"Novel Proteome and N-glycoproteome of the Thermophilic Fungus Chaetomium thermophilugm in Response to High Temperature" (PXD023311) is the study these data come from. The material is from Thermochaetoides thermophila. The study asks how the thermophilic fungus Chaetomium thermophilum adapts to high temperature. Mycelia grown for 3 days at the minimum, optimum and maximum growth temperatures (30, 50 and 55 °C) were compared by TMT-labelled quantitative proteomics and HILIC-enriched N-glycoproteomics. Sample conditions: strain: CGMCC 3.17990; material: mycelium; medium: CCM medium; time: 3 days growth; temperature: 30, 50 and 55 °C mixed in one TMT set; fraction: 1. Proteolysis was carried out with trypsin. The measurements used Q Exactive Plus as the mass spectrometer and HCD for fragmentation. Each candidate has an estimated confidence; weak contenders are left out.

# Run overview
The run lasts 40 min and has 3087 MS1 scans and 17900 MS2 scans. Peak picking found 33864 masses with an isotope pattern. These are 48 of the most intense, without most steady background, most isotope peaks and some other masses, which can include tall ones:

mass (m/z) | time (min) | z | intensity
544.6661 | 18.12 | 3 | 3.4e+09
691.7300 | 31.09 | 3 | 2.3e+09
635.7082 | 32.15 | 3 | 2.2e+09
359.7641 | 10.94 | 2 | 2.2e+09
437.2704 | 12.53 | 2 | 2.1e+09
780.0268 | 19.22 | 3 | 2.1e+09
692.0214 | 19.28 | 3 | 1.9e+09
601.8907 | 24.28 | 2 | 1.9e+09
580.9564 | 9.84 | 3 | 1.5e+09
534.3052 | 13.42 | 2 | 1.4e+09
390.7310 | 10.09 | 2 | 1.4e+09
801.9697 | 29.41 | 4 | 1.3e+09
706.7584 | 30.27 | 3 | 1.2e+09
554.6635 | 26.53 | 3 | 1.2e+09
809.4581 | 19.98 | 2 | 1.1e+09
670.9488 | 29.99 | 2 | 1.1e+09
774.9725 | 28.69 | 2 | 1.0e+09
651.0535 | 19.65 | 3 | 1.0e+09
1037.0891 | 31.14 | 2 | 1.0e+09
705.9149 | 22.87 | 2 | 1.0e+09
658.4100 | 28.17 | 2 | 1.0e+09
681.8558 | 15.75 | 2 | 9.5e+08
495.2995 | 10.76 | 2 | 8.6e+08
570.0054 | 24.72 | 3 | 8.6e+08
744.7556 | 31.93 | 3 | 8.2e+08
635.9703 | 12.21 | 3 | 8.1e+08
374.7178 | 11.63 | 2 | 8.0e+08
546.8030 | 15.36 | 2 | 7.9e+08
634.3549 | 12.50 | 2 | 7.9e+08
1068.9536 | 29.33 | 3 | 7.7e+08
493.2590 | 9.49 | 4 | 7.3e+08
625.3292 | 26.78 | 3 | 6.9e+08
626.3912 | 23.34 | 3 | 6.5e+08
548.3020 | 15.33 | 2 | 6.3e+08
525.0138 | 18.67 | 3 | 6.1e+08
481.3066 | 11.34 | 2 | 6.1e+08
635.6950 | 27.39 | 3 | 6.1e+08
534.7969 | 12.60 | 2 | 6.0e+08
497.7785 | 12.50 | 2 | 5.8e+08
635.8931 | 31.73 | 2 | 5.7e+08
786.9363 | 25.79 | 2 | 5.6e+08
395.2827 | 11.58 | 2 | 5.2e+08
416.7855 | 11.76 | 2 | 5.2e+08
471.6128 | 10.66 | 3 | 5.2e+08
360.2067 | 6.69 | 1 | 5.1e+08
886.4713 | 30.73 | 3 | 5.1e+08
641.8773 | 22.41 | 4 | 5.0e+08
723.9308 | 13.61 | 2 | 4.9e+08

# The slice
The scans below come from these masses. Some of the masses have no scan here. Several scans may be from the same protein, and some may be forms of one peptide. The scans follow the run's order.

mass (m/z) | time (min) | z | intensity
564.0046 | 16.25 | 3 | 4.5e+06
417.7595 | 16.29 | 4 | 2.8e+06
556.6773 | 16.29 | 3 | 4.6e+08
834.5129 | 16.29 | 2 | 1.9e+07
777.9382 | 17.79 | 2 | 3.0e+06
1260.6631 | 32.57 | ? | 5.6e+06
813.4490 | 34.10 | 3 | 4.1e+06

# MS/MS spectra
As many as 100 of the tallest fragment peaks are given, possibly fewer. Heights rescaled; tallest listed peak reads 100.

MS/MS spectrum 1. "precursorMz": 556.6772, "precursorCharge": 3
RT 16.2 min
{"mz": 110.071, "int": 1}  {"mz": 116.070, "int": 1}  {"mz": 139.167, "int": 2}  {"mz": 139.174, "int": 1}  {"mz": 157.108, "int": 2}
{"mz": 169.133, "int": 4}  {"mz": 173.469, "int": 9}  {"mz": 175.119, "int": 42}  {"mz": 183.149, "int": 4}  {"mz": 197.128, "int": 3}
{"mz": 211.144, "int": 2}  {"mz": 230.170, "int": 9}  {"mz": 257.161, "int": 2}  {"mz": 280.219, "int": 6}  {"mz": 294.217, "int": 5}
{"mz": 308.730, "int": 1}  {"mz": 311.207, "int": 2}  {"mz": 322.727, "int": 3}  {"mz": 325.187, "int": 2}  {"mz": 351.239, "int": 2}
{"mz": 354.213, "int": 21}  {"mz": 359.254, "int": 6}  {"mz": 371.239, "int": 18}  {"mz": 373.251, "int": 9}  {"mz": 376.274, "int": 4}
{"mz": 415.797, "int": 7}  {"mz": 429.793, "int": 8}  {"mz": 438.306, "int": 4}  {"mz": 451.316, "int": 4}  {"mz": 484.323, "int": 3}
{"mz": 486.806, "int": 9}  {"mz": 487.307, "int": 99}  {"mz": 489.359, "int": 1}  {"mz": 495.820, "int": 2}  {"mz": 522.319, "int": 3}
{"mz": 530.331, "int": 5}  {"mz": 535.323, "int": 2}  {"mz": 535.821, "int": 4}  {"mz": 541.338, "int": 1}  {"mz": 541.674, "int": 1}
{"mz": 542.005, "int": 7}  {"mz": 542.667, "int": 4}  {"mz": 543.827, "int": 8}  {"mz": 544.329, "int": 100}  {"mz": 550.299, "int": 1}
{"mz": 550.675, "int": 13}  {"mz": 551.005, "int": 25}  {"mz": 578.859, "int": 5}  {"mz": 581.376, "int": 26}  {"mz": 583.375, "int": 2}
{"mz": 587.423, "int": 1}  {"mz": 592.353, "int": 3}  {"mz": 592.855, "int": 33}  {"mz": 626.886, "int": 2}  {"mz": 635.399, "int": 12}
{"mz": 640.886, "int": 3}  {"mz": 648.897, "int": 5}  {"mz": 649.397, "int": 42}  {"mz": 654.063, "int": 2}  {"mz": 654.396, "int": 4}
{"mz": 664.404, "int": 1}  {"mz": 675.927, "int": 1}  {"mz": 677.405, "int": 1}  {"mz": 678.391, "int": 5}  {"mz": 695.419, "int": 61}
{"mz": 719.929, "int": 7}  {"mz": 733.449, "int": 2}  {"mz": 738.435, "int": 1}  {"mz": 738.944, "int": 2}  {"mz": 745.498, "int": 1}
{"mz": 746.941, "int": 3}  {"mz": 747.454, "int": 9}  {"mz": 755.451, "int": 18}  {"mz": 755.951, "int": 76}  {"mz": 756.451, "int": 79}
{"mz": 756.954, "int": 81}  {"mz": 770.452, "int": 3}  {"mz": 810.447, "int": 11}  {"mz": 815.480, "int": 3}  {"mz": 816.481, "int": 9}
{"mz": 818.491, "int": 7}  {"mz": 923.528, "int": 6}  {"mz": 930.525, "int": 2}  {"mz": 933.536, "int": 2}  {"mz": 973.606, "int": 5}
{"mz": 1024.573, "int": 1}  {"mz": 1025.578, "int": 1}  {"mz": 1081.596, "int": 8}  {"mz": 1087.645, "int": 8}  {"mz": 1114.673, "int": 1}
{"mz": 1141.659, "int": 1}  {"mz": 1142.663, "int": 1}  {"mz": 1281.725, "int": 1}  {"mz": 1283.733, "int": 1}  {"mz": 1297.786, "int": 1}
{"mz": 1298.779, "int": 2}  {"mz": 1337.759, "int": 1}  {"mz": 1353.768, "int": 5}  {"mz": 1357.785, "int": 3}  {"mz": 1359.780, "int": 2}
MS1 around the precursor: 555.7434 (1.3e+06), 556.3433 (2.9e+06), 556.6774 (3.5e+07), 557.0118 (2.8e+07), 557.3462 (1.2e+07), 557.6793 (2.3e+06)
Ions assigned: 175.119: y1 +R; 371.239: y3 +PV; 484.323: y4 +I; 581.376: y5 +P; 695.419: y6 +N; 810.447: y7 +D; 923.528: y8 +L; 1024.573: y9 +T; 1081.596: y10 +G; 587.423: b1 +[TMT6plex]-K[TMT6plex]; 294.217: b1++; 322.727: b2++ +G; 745.498: b3 +T; 373.251: b3++; 429.793: b4++ +L; 973.606: b5 +D; 487.307: b5++; 1087.645: b6 +N; 544.329: b6++; 592.855: b7++ +P; 1297.786: b8 +I; 649.397: b8++; 747.454: b10++ +PV; 157.108: y1-H2O; 257.161: y2-NH3; 354.213: y3-NH3; 678.391: y6-NH3; 535.323: b6-H2O++; 535.821: b6-NH3++; 640.886: b8-NH3++; 738.944: b10-NH3++; 550.675: parent-H2O+++; 551.005: parent-NH3+++; 169.133: int. PV-CO; 183.149: int. PI-CO; 197.128: int. PV; 211.144: int. PI; 325.187: int. NPI; 230.170: intact tag; 1025.578: y9 isotope; 1298.779: b8 isotope
Sequence: [TMT6plex]-K[TMT6plex]GTLDNPIPVR
Chance of being right: 0.99
Alternative assignments: nothing close
Protein: Cytochrome c oxidase subunit 4, mitochondrial (CTHT_0072400, G0SFW7, Chaetomium thermophilum)

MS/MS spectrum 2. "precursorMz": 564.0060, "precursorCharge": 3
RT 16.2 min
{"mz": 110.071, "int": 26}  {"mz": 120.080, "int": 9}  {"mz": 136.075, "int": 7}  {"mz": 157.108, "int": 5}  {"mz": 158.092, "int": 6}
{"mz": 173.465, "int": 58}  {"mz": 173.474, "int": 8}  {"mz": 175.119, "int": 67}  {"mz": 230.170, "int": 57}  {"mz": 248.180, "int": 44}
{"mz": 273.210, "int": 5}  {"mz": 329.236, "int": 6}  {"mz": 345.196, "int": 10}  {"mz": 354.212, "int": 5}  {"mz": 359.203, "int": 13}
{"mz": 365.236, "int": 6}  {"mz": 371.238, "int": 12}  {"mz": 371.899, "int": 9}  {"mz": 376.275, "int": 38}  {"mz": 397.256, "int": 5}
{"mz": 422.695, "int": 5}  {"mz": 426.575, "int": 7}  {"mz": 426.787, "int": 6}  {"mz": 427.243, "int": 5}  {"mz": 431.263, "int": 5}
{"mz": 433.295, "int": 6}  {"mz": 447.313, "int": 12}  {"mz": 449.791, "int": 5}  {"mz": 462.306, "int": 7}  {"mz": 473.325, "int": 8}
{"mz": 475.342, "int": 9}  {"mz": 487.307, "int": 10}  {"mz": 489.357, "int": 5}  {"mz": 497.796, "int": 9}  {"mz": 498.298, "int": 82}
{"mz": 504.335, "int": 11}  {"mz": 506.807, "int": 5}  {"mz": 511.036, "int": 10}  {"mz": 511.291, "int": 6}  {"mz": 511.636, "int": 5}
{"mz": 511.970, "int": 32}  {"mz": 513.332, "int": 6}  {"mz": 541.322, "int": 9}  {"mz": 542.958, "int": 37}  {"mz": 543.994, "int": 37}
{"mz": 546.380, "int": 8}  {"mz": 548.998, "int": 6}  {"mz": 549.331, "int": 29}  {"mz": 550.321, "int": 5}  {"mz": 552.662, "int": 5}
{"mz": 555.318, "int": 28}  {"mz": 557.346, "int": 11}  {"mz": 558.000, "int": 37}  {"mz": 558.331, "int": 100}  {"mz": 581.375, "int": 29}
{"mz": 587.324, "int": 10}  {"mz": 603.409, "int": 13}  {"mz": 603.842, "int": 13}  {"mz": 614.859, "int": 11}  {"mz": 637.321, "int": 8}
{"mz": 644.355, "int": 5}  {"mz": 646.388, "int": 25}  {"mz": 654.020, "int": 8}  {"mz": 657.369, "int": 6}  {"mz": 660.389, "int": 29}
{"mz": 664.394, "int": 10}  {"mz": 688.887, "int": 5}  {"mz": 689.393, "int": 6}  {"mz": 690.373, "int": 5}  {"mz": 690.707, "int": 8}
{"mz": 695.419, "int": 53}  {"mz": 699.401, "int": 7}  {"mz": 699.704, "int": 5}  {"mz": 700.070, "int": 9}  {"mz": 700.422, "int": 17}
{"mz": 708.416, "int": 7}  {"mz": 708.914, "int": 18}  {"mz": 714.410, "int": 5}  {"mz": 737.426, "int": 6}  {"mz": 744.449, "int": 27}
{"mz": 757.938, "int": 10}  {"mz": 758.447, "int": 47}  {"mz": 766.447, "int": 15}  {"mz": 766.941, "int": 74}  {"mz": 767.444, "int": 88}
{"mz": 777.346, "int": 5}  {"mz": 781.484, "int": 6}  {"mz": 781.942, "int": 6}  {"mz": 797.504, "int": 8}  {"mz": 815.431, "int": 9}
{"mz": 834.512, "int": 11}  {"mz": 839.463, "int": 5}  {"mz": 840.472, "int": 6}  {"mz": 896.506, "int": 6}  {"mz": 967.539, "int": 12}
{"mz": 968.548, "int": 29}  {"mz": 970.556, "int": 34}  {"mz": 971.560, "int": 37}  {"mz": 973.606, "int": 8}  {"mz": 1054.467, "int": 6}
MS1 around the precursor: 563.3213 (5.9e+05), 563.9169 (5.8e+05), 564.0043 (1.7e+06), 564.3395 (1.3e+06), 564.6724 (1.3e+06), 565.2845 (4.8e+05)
Compared with scan 1, the neutral mass is about 21.99 Da heavier. Shared peaks include scan 1's y1, y3, y5 and y6. Moved by the same mass, divided by the ion's charge: scan 1's b5++ to 498.298, b6++ to 555.318, b7++ to 603.842, b8++ to 660.389, b10++ to 758.447.
Ions assigned: 175.119: y1 +R; 371.238: y3 +PV; 581.375: y5 +PI; 695.419: y6 +N; 498.298: b5++; 555.318: b6++ +N; 603.842: b7++ +P; 660.389: b8++ +I; 708.914: b9++ +P; 758.447: b10++ +V; 157.108: y1-H2O; 158.092: y1-NH3; 354.212: y3-NH3; 558.000: parent-H2O+++; 558.331: parent-NH3+++; 230.170: intact tag
Sequence: [TMT6plex]-K[TMT6plex]GTLDNPIPVR, carrying a sodium ion in place of a proton (+21.982 Da) at an undetermined site
Chance of being right: 0.90
Alternative assignments: nothing close
Protein: Cytochrome c oxidase subunit 4, mitochondrial (CTHT_0072400, G0SFW7, Chaetomium thermophilum)

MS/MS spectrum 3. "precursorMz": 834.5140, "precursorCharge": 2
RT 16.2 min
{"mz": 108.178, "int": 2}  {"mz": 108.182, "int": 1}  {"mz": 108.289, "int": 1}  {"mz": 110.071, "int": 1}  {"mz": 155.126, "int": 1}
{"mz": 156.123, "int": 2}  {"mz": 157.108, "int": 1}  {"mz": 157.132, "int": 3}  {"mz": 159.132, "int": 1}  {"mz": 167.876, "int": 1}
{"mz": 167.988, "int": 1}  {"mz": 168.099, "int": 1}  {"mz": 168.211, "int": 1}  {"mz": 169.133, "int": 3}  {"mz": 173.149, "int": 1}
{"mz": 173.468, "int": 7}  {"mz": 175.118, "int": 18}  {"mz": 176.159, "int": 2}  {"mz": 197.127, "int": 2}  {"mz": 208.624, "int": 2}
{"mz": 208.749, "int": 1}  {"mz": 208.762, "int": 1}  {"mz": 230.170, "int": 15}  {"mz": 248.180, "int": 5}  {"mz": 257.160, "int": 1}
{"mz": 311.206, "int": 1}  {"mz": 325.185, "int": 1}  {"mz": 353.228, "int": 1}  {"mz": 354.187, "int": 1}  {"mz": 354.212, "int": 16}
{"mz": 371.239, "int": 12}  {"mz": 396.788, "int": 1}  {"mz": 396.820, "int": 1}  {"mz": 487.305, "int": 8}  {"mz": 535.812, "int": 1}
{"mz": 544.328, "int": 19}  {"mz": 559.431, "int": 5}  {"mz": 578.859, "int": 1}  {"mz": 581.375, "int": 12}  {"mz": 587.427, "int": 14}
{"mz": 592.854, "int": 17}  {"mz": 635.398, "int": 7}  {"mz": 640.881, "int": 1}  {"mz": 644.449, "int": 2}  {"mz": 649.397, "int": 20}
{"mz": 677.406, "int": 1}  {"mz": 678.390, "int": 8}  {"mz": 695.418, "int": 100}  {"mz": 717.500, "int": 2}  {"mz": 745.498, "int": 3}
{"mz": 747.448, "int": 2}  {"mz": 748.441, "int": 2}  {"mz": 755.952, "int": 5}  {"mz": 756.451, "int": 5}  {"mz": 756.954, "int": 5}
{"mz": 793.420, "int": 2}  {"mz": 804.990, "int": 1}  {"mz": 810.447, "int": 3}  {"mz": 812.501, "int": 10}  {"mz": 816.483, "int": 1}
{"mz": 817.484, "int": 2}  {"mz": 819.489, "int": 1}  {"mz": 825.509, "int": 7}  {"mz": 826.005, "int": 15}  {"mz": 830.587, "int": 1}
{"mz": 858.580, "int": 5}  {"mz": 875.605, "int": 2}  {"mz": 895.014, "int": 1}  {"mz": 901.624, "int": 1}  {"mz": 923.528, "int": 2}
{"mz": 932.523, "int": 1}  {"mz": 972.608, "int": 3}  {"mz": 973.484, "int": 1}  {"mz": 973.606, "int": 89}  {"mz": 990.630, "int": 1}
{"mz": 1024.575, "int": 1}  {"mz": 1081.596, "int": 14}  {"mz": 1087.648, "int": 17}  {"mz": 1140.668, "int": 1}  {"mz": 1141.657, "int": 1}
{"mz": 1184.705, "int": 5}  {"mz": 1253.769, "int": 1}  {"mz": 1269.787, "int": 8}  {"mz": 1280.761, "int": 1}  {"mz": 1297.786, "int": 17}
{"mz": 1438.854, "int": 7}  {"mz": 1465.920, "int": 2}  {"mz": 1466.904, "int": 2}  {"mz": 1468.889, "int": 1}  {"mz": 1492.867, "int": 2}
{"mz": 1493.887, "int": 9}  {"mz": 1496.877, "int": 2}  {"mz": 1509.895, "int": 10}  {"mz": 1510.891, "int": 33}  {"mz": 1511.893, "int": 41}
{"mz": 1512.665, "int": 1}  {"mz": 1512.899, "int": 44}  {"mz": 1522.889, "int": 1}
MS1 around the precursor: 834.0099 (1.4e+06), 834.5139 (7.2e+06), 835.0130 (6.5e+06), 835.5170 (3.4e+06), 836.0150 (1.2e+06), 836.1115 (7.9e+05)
The same neutral mass as scan 1, in a different charge state and at about the same time. The peaks in common include that scan's y1, y3, y5, y6, y7, y8, y9 and y10.
Ions assigned: 175.118: y1 +R; 371.239: y3 +PV; 581.375: y5 +PI; 695.418: y6 +N; 810.447: y7 +D; 923.528: y8 +L; 1024.575: y9 +T; 1081.596: y10 +G; 587.427: b1 +[TMT6plex]-K[TMT6plex]; 644.449: b2 +G; 745.498: b3 +T; 858.580: b4 +L; 973.606: b5 +D; 487.305: b5++; 1087.648: b6 +N; 544.328: b6++; 1184.705: b7 +P; 592.854: b7++; 1297.786: b8 +I; 649.397: b8++; 157.108: y1-H2O; 257.160: y2-NH3; 353.228: y3-H2O; 354.212: y3-NH3; 678.390: y6-NH3; 793.420: y7-NH3; 535.812: b6-NH3++; 1280.761: b8-NH3; 640.881: b8-NH3++; 559.431: a1; 717.500: a3; 830.587: a4; 1269.787: a8; 825.509: parent-H2O++; 826.005: parent-NH3++; 169.133: int. PV-CO; 197.127: int. PV; 325.185: int. NPI; 230.170: intact tag
Sequence: [TMT6plex]-K[TMT6plex]GTLDNPIPVR
Chance of being right: 0.99
Alternative assignments: nothing close
Protein: Cytochrome c oxidase subunit 4, mitochondrial (CTHT_0072400, G0SFW7, Chaetomium thermophilum)

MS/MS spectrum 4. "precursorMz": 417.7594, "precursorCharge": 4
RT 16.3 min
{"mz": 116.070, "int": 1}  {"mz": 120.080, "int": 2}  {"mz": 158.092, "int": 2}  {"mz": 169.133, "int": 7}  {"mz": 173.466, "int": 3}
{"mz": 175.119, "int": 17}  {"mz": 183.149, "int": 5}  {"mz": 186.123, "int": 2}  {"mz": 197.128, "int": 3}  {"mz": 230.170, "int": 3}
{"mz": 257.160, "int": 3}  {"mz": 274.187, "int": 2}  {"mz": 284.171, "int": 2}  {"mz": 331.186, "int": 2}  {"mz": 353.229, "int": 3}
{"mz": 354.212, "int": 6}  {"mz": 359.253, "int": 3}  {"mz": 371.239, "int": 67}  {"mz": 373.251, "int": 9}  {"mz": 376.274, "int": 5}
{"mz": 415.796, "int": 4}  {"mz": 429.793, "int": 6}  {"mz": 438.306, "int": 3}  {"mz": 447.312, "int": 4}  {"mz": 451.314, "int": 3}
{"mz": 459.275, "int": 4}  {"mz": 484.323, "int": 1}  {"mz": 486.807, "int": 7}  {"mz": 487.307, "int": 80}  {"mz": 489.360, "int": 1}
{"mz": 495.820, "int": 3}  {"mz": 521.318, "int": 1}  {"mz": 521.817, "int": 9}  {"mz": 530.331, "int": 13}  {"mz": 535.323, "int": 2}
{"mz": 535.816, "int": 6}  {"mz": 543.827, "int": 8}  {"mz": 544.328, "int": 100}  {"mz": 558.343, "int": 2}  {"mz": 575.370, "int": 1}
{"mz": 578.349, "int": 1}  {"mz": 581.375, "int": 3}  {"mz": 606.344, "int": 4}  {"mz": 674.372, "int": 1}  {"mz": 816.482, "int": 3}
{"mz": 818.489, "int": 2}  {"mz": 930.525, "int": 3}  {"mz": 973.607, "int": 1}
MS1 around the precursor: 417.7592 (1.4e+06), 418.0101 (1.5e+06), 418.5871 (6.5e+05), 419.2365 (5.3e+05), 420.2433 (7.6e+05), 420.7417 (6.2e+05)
Same neutral mass as scan 1, at another charge and at about the same time. The peaks in common include scan 1's b4++, b5, b5++, b6++, y1, y3, y4 and y5.
Ions assigned: 175.119: y1 +R; 274.187: y2 +V; 371.239: y3 +P; 186.123: y3++; 484.323: y4 +I; 581.375: y5 +P; 373.251: b3++ +[TMT6plex]-K[TMT6plex]GT; 429.793: b4++ +L; 973.607: b5 +D; 487.307: b5++; 544.328: b6++ +N; 158.092: y1-NH3; 257.160: y2-NH3; 353.229: y3-H2O; 354.212: y3-NH3; 535.323: b6-H2O++; 535.816: b6-NH3++; 169.133: int. PV-CO; 197.128: int. PV; 230.170: intact tag
Sequence: [TMT6plex]-K[TMT6plex]GTLDNPIPVR
Chance of being right: 0.99
Alternative assignments: nothing close
Protein: Cytochrome c oxidase subunit 4, mitochondrial (CTHT_0072400, G0SFW7, Chaetomium thermophilum)

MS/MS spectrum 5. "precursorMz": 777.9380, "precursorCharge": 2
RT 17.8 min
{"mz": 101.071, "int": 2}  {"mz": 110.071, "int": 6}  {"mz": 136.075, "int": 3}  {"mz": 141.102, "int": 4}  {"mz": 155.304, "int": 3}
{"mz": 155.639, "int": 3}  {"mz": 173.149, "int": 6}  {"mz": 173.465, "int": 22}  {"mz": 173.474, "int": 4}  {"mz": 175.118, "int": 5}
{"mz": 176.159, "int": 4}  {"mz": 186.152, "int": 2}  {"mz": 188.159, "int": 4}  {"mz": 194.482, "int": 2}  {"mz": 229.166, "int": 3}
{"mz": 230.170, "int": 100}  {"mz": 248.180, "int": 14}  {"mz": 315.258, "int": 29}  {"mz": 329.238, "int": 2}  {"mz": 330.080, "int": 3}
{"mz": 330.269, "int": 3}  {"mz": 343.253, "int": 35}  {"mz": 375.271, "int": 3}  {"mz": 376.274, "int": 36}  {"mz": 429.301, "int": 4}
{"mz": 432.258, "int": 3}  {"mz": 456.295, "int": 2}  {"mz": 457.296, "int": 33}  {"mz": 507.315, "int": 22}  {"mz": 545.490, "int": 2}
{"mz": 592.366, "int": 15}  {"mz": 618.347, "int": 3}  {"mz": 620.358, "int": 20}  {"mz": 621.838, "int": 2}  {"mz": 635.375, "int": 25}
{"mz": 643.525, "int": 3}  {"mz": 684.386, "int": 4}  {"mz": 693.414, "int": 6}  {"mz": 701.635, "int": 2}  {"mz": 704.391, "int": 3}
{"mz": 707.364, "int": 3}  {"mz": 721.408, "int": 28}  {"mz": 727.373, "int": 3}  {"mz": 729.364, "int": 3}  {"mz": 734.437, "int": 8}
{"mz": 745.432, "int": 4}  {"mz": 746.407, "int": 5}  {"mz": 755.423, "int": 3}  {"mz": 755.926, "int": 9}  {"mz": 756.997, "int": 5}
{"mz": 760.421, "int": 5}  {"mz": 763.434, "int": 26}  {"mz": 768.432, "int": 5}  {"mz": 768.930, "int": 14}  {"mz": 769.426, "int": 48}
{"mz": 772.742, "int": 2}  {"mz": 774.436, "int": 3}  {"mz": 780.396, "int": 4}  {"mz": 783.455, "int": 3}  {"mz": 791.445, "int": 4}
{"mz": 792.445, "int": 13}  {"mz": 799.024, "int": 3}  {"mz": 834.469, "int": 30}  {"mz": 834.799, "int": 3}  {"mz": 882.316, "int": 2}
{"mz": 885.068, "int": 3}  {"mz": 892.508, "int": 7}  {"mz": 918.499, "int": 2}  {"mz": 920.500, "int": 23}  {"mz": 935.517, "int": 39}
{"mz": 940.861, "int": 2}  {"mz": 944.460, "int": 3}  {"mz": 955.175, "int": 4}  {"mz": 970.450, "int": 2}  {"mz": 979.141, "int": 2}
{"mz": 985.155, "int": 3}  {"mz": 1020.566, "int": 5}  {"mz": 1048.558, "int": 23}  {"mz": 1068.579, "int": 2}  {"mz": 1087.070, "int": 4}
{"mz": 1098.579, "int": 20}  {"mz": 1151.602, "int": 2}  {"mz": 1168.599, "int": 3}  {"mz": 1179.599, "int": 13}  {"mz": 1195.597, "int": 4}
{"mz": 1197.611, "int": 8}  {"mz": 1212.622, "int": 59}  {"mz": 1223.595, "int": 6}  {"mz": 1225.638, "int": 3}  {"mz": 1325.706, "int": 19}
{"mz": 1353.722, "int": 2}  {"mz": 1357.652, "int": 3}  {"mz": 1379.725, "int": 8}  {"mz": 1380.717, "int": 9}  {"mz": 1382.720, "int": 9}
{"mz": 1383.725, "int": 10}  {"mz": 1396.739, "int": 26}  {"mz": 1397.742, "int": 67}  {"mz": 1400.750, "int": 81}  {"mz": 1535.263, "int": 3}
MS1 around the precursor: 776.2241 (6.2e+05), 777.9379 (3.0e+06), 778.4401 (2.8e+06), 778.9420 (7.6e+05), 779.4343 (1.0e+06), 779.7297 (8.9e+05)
Ions assigned: 376.274: y1 +K[TMT6plex]; 507.315: y2 +M; 635.375: y3 +Q; 763.434: y4 +Q; 834.469: y5 +A; 935.517: y6 +T; 1098.579: y7 +Y; 1212.622: y8 +N; 343.253: b1 +[TMT6plex]-I; 457.296: b2 +N; 620.358: b3 +Y; 721.408: b4 +T; 792.445: b5 +A; 920.500: b6 +Q; 1048.558: b7 +Q; 1179.599: b8 +M; 618.347: y3-NH3; 746.407: y4-NH3; 1195.597: y8-NH3; 774.436: b5-H2O; 315.258: a1; 429.301: a2; 592.366: a3; 693.414: a4; 892.508: a6; 1020.566: a7; 1151.602: a8; 768.930: parent-H2O++; 769.426: parent-NH3++; 101.071: imm. Q; 136.075: imm. Y; 230.170: intact tag
Sequence: [TMT6plex]-INYTAQQMK[TMT6plex]
Chance of being right: 0.99
Alternative assignments: nothing close
Protein: Enoyl-CoA hydratase-like protein (CTHT_0035410, G0S6S3, Chaetomium thermophilum)

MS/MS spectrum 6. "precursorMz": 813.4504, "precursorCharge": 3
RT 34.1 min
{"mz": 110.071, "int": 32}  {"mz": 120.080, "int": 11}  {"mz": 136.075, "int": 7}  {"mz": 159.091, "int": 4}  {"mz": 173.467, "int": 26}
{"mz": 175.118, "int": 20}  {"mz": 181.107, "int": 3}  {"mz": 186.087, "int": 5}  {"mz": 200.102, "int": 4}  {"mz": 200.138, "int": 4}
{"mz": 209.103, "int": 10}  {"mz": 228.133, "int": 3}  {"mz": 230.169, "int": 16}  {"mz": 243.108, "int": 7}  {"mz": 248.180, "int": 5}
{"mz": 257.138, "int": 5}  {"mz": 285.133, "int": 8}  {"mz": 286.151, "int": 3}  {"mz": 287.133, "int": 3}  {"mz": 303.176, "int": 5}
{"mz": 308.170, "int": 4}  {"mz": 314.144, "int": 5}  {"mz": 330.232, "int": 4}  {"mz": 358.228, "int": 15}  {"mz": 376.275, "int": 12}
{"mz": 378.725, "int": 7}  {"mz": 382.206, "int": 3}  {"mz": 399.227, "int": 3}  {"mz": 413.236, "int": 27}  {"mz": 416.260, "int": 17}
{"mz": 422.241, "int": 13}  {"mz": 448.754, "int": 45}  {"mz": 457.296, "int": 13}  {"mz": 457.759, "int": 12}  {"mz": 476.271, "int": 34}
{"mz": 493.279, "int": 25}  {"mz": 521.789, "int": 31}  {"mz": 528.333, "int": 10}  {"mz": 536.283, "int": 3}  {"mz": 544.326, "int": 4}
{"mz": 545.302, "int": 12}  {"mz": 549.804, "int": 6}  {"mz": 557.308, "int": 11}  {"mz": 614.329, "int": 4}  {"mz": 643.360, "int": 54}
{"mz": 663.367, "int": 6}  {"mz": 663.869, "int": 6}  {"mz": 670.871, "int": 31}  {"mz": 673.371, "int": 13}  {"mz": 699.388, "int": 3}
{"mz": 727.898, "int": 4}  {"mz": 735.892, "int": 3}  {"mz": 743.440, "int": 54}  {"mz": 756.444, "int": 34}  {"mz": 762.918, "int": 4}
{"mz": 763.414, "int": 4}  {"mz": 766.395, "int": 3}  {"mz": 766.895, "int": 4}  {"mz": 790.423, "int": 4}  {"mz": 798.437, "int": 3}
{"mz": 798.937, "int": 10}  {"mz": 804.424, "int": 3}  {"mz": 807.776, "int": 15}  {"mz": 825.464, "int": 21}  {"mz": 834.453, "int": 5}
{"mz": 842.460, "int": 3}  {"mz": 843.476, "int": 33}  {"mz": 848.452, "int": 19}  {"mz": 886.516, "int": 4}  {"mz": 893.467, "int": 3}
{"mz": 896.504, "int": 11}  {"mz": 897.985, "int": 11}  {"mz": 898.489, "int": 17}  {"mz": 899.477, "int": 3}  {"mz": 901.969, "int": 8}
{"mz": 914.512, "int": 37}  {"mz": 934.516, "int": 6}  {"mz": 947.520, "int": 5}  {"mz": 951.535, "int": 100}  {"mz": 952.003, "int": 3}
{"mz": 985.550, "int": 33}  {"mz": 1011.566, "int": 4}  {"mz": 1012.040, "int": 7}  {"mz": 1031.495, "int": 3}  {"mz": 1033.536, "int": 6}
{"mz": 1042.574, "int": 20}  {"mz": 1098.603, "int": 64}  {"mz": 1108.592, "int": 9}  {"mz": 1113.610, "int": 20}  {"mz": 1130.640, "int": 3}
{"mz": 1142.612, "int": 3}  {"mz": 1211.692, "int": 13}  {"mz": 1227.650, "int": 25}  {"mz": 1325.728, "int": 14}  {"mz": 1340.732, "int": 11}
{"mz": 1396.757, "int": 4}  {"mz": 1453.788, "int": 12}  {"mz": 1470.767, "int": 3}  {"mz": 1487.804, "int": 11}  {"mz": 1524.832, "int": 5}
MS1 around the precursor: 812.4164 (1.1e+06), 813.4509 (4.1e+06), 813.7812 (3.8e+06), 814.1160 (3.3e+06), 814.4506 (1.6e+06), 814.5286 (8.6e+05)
Ions assigned: 175.118: y1 +R; 303.176: y2 +Q; 416.260: y3 +L; 545.302: y4 +E; 743.440: y6 +VV; 951.535: y8 +HA; 476.271: y8++; 1098.603: y9 +F; 549.804: y9++; 1211.692: y10 +L; 1325.728: y11 +N; 663.367: y11++; 1396.757: y12 +A; 1453.788: y13 +G; 1524.832: y14 +A; 762.918: y14++; 798.437: y15++ +A; 898.489: y17++ +LS; 358.228: b1 +[TMT6plex]-Q; 457.296: b2 +V; 528.333: b3 +A; 643.360: b4 +D; 756.444: b5 +L; 843.476: b6 +S; 914.512: b7 +A; 985.550: b8 +A; 1042.574: b9 +G; 1113.610: b10 +A; 1227.650: b11 +N; 1340.732: b12 +L; 1487.804: b13 +F; 848.452: b15++ +HA; 897.985: b16++ +V; 947.520: b17++ +V; 1012.040: b18++ +E; 286.151: y2-NH3; 934.516: y8-NH3; 825.464: b6-H2O; 896.504: b7-H2O; 1470.767: b13-NH3; 804.424: b14-NH3++; 330.232: a1; 886.516: a7; 807.776: parent-NH3+++; 181.107: int. HA-CO; 186.087: int. AN; 200.102: int. AAG; 200.138: int. NL-CO; 209.103: int. HA; 228.133: int. NL; 243.108: int. GAN; 257.138: int. FH-CO; 285.133: int. FH; 287.133: int. SAAG; 308.170: int. HAV; 314.144: int. AGAN; 110.071: imm. H; 120.080: imm. F; 230.169: intact tag; 663.869: y11++ isotope; 763.414: y14++ isotope
Sequence: [TMT6plex]-QVADLSAAGANLFHAVVELQR
Chance of being right: 0.99
Alternative assignments: nothing close
Protein: Uncharacterized protein (CTHT_0014170, G0S1M8, Chaetomium thermophilum)

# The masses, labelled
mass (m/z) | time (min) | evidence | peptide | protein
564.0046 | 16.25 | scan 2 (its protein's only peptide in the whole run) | [TMT6plex]-K[TMT6plex]GTLDNPIPVR plus a sodium ion in place of a proton (+21.982 Da), site not determined | Cytochrome c oxidase subunit 4, mitochondrial (G0SFW7) (rests on one peptide)
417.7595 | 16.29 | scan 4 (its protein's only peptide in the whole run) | [TMT6plex]-K[TMT6plex]GTLDNPIPVR | Cytochrome c oxidase subunit 4, mitochondrial (G0SFW7) (rests on one peptide)
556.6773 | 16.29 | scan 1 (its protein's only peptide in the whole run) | [TMT6plex]-K[TMT6plex]GTLDNPIPVR | Cytochrome c oxidase subunit 4, mitochondrial (G0SFW7) (rests on one peptide)
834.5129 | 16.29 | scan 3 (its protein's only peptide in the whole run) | [TMT6plex]-K[TMT6plex]GTLDNPIPVR | Cytochrome c oxidase subunit 4, mitochondrial (G0SFW7) (rests on one peptide)
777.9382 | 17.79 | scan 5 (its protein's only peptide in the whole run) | [TMT6plex]-INYTAQQMK[TMT6plex] | Enoyl-CoA hydratase-like protein (G0S6S3) (rests on one peptide)
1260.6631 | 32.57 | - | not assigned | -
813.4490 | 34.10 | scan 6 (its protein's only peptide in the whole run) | [TMT6plex]-QVADLSAAGANLFHAVVELQR | Uncharacterized protein (G0S1M8) (rests on one peptide)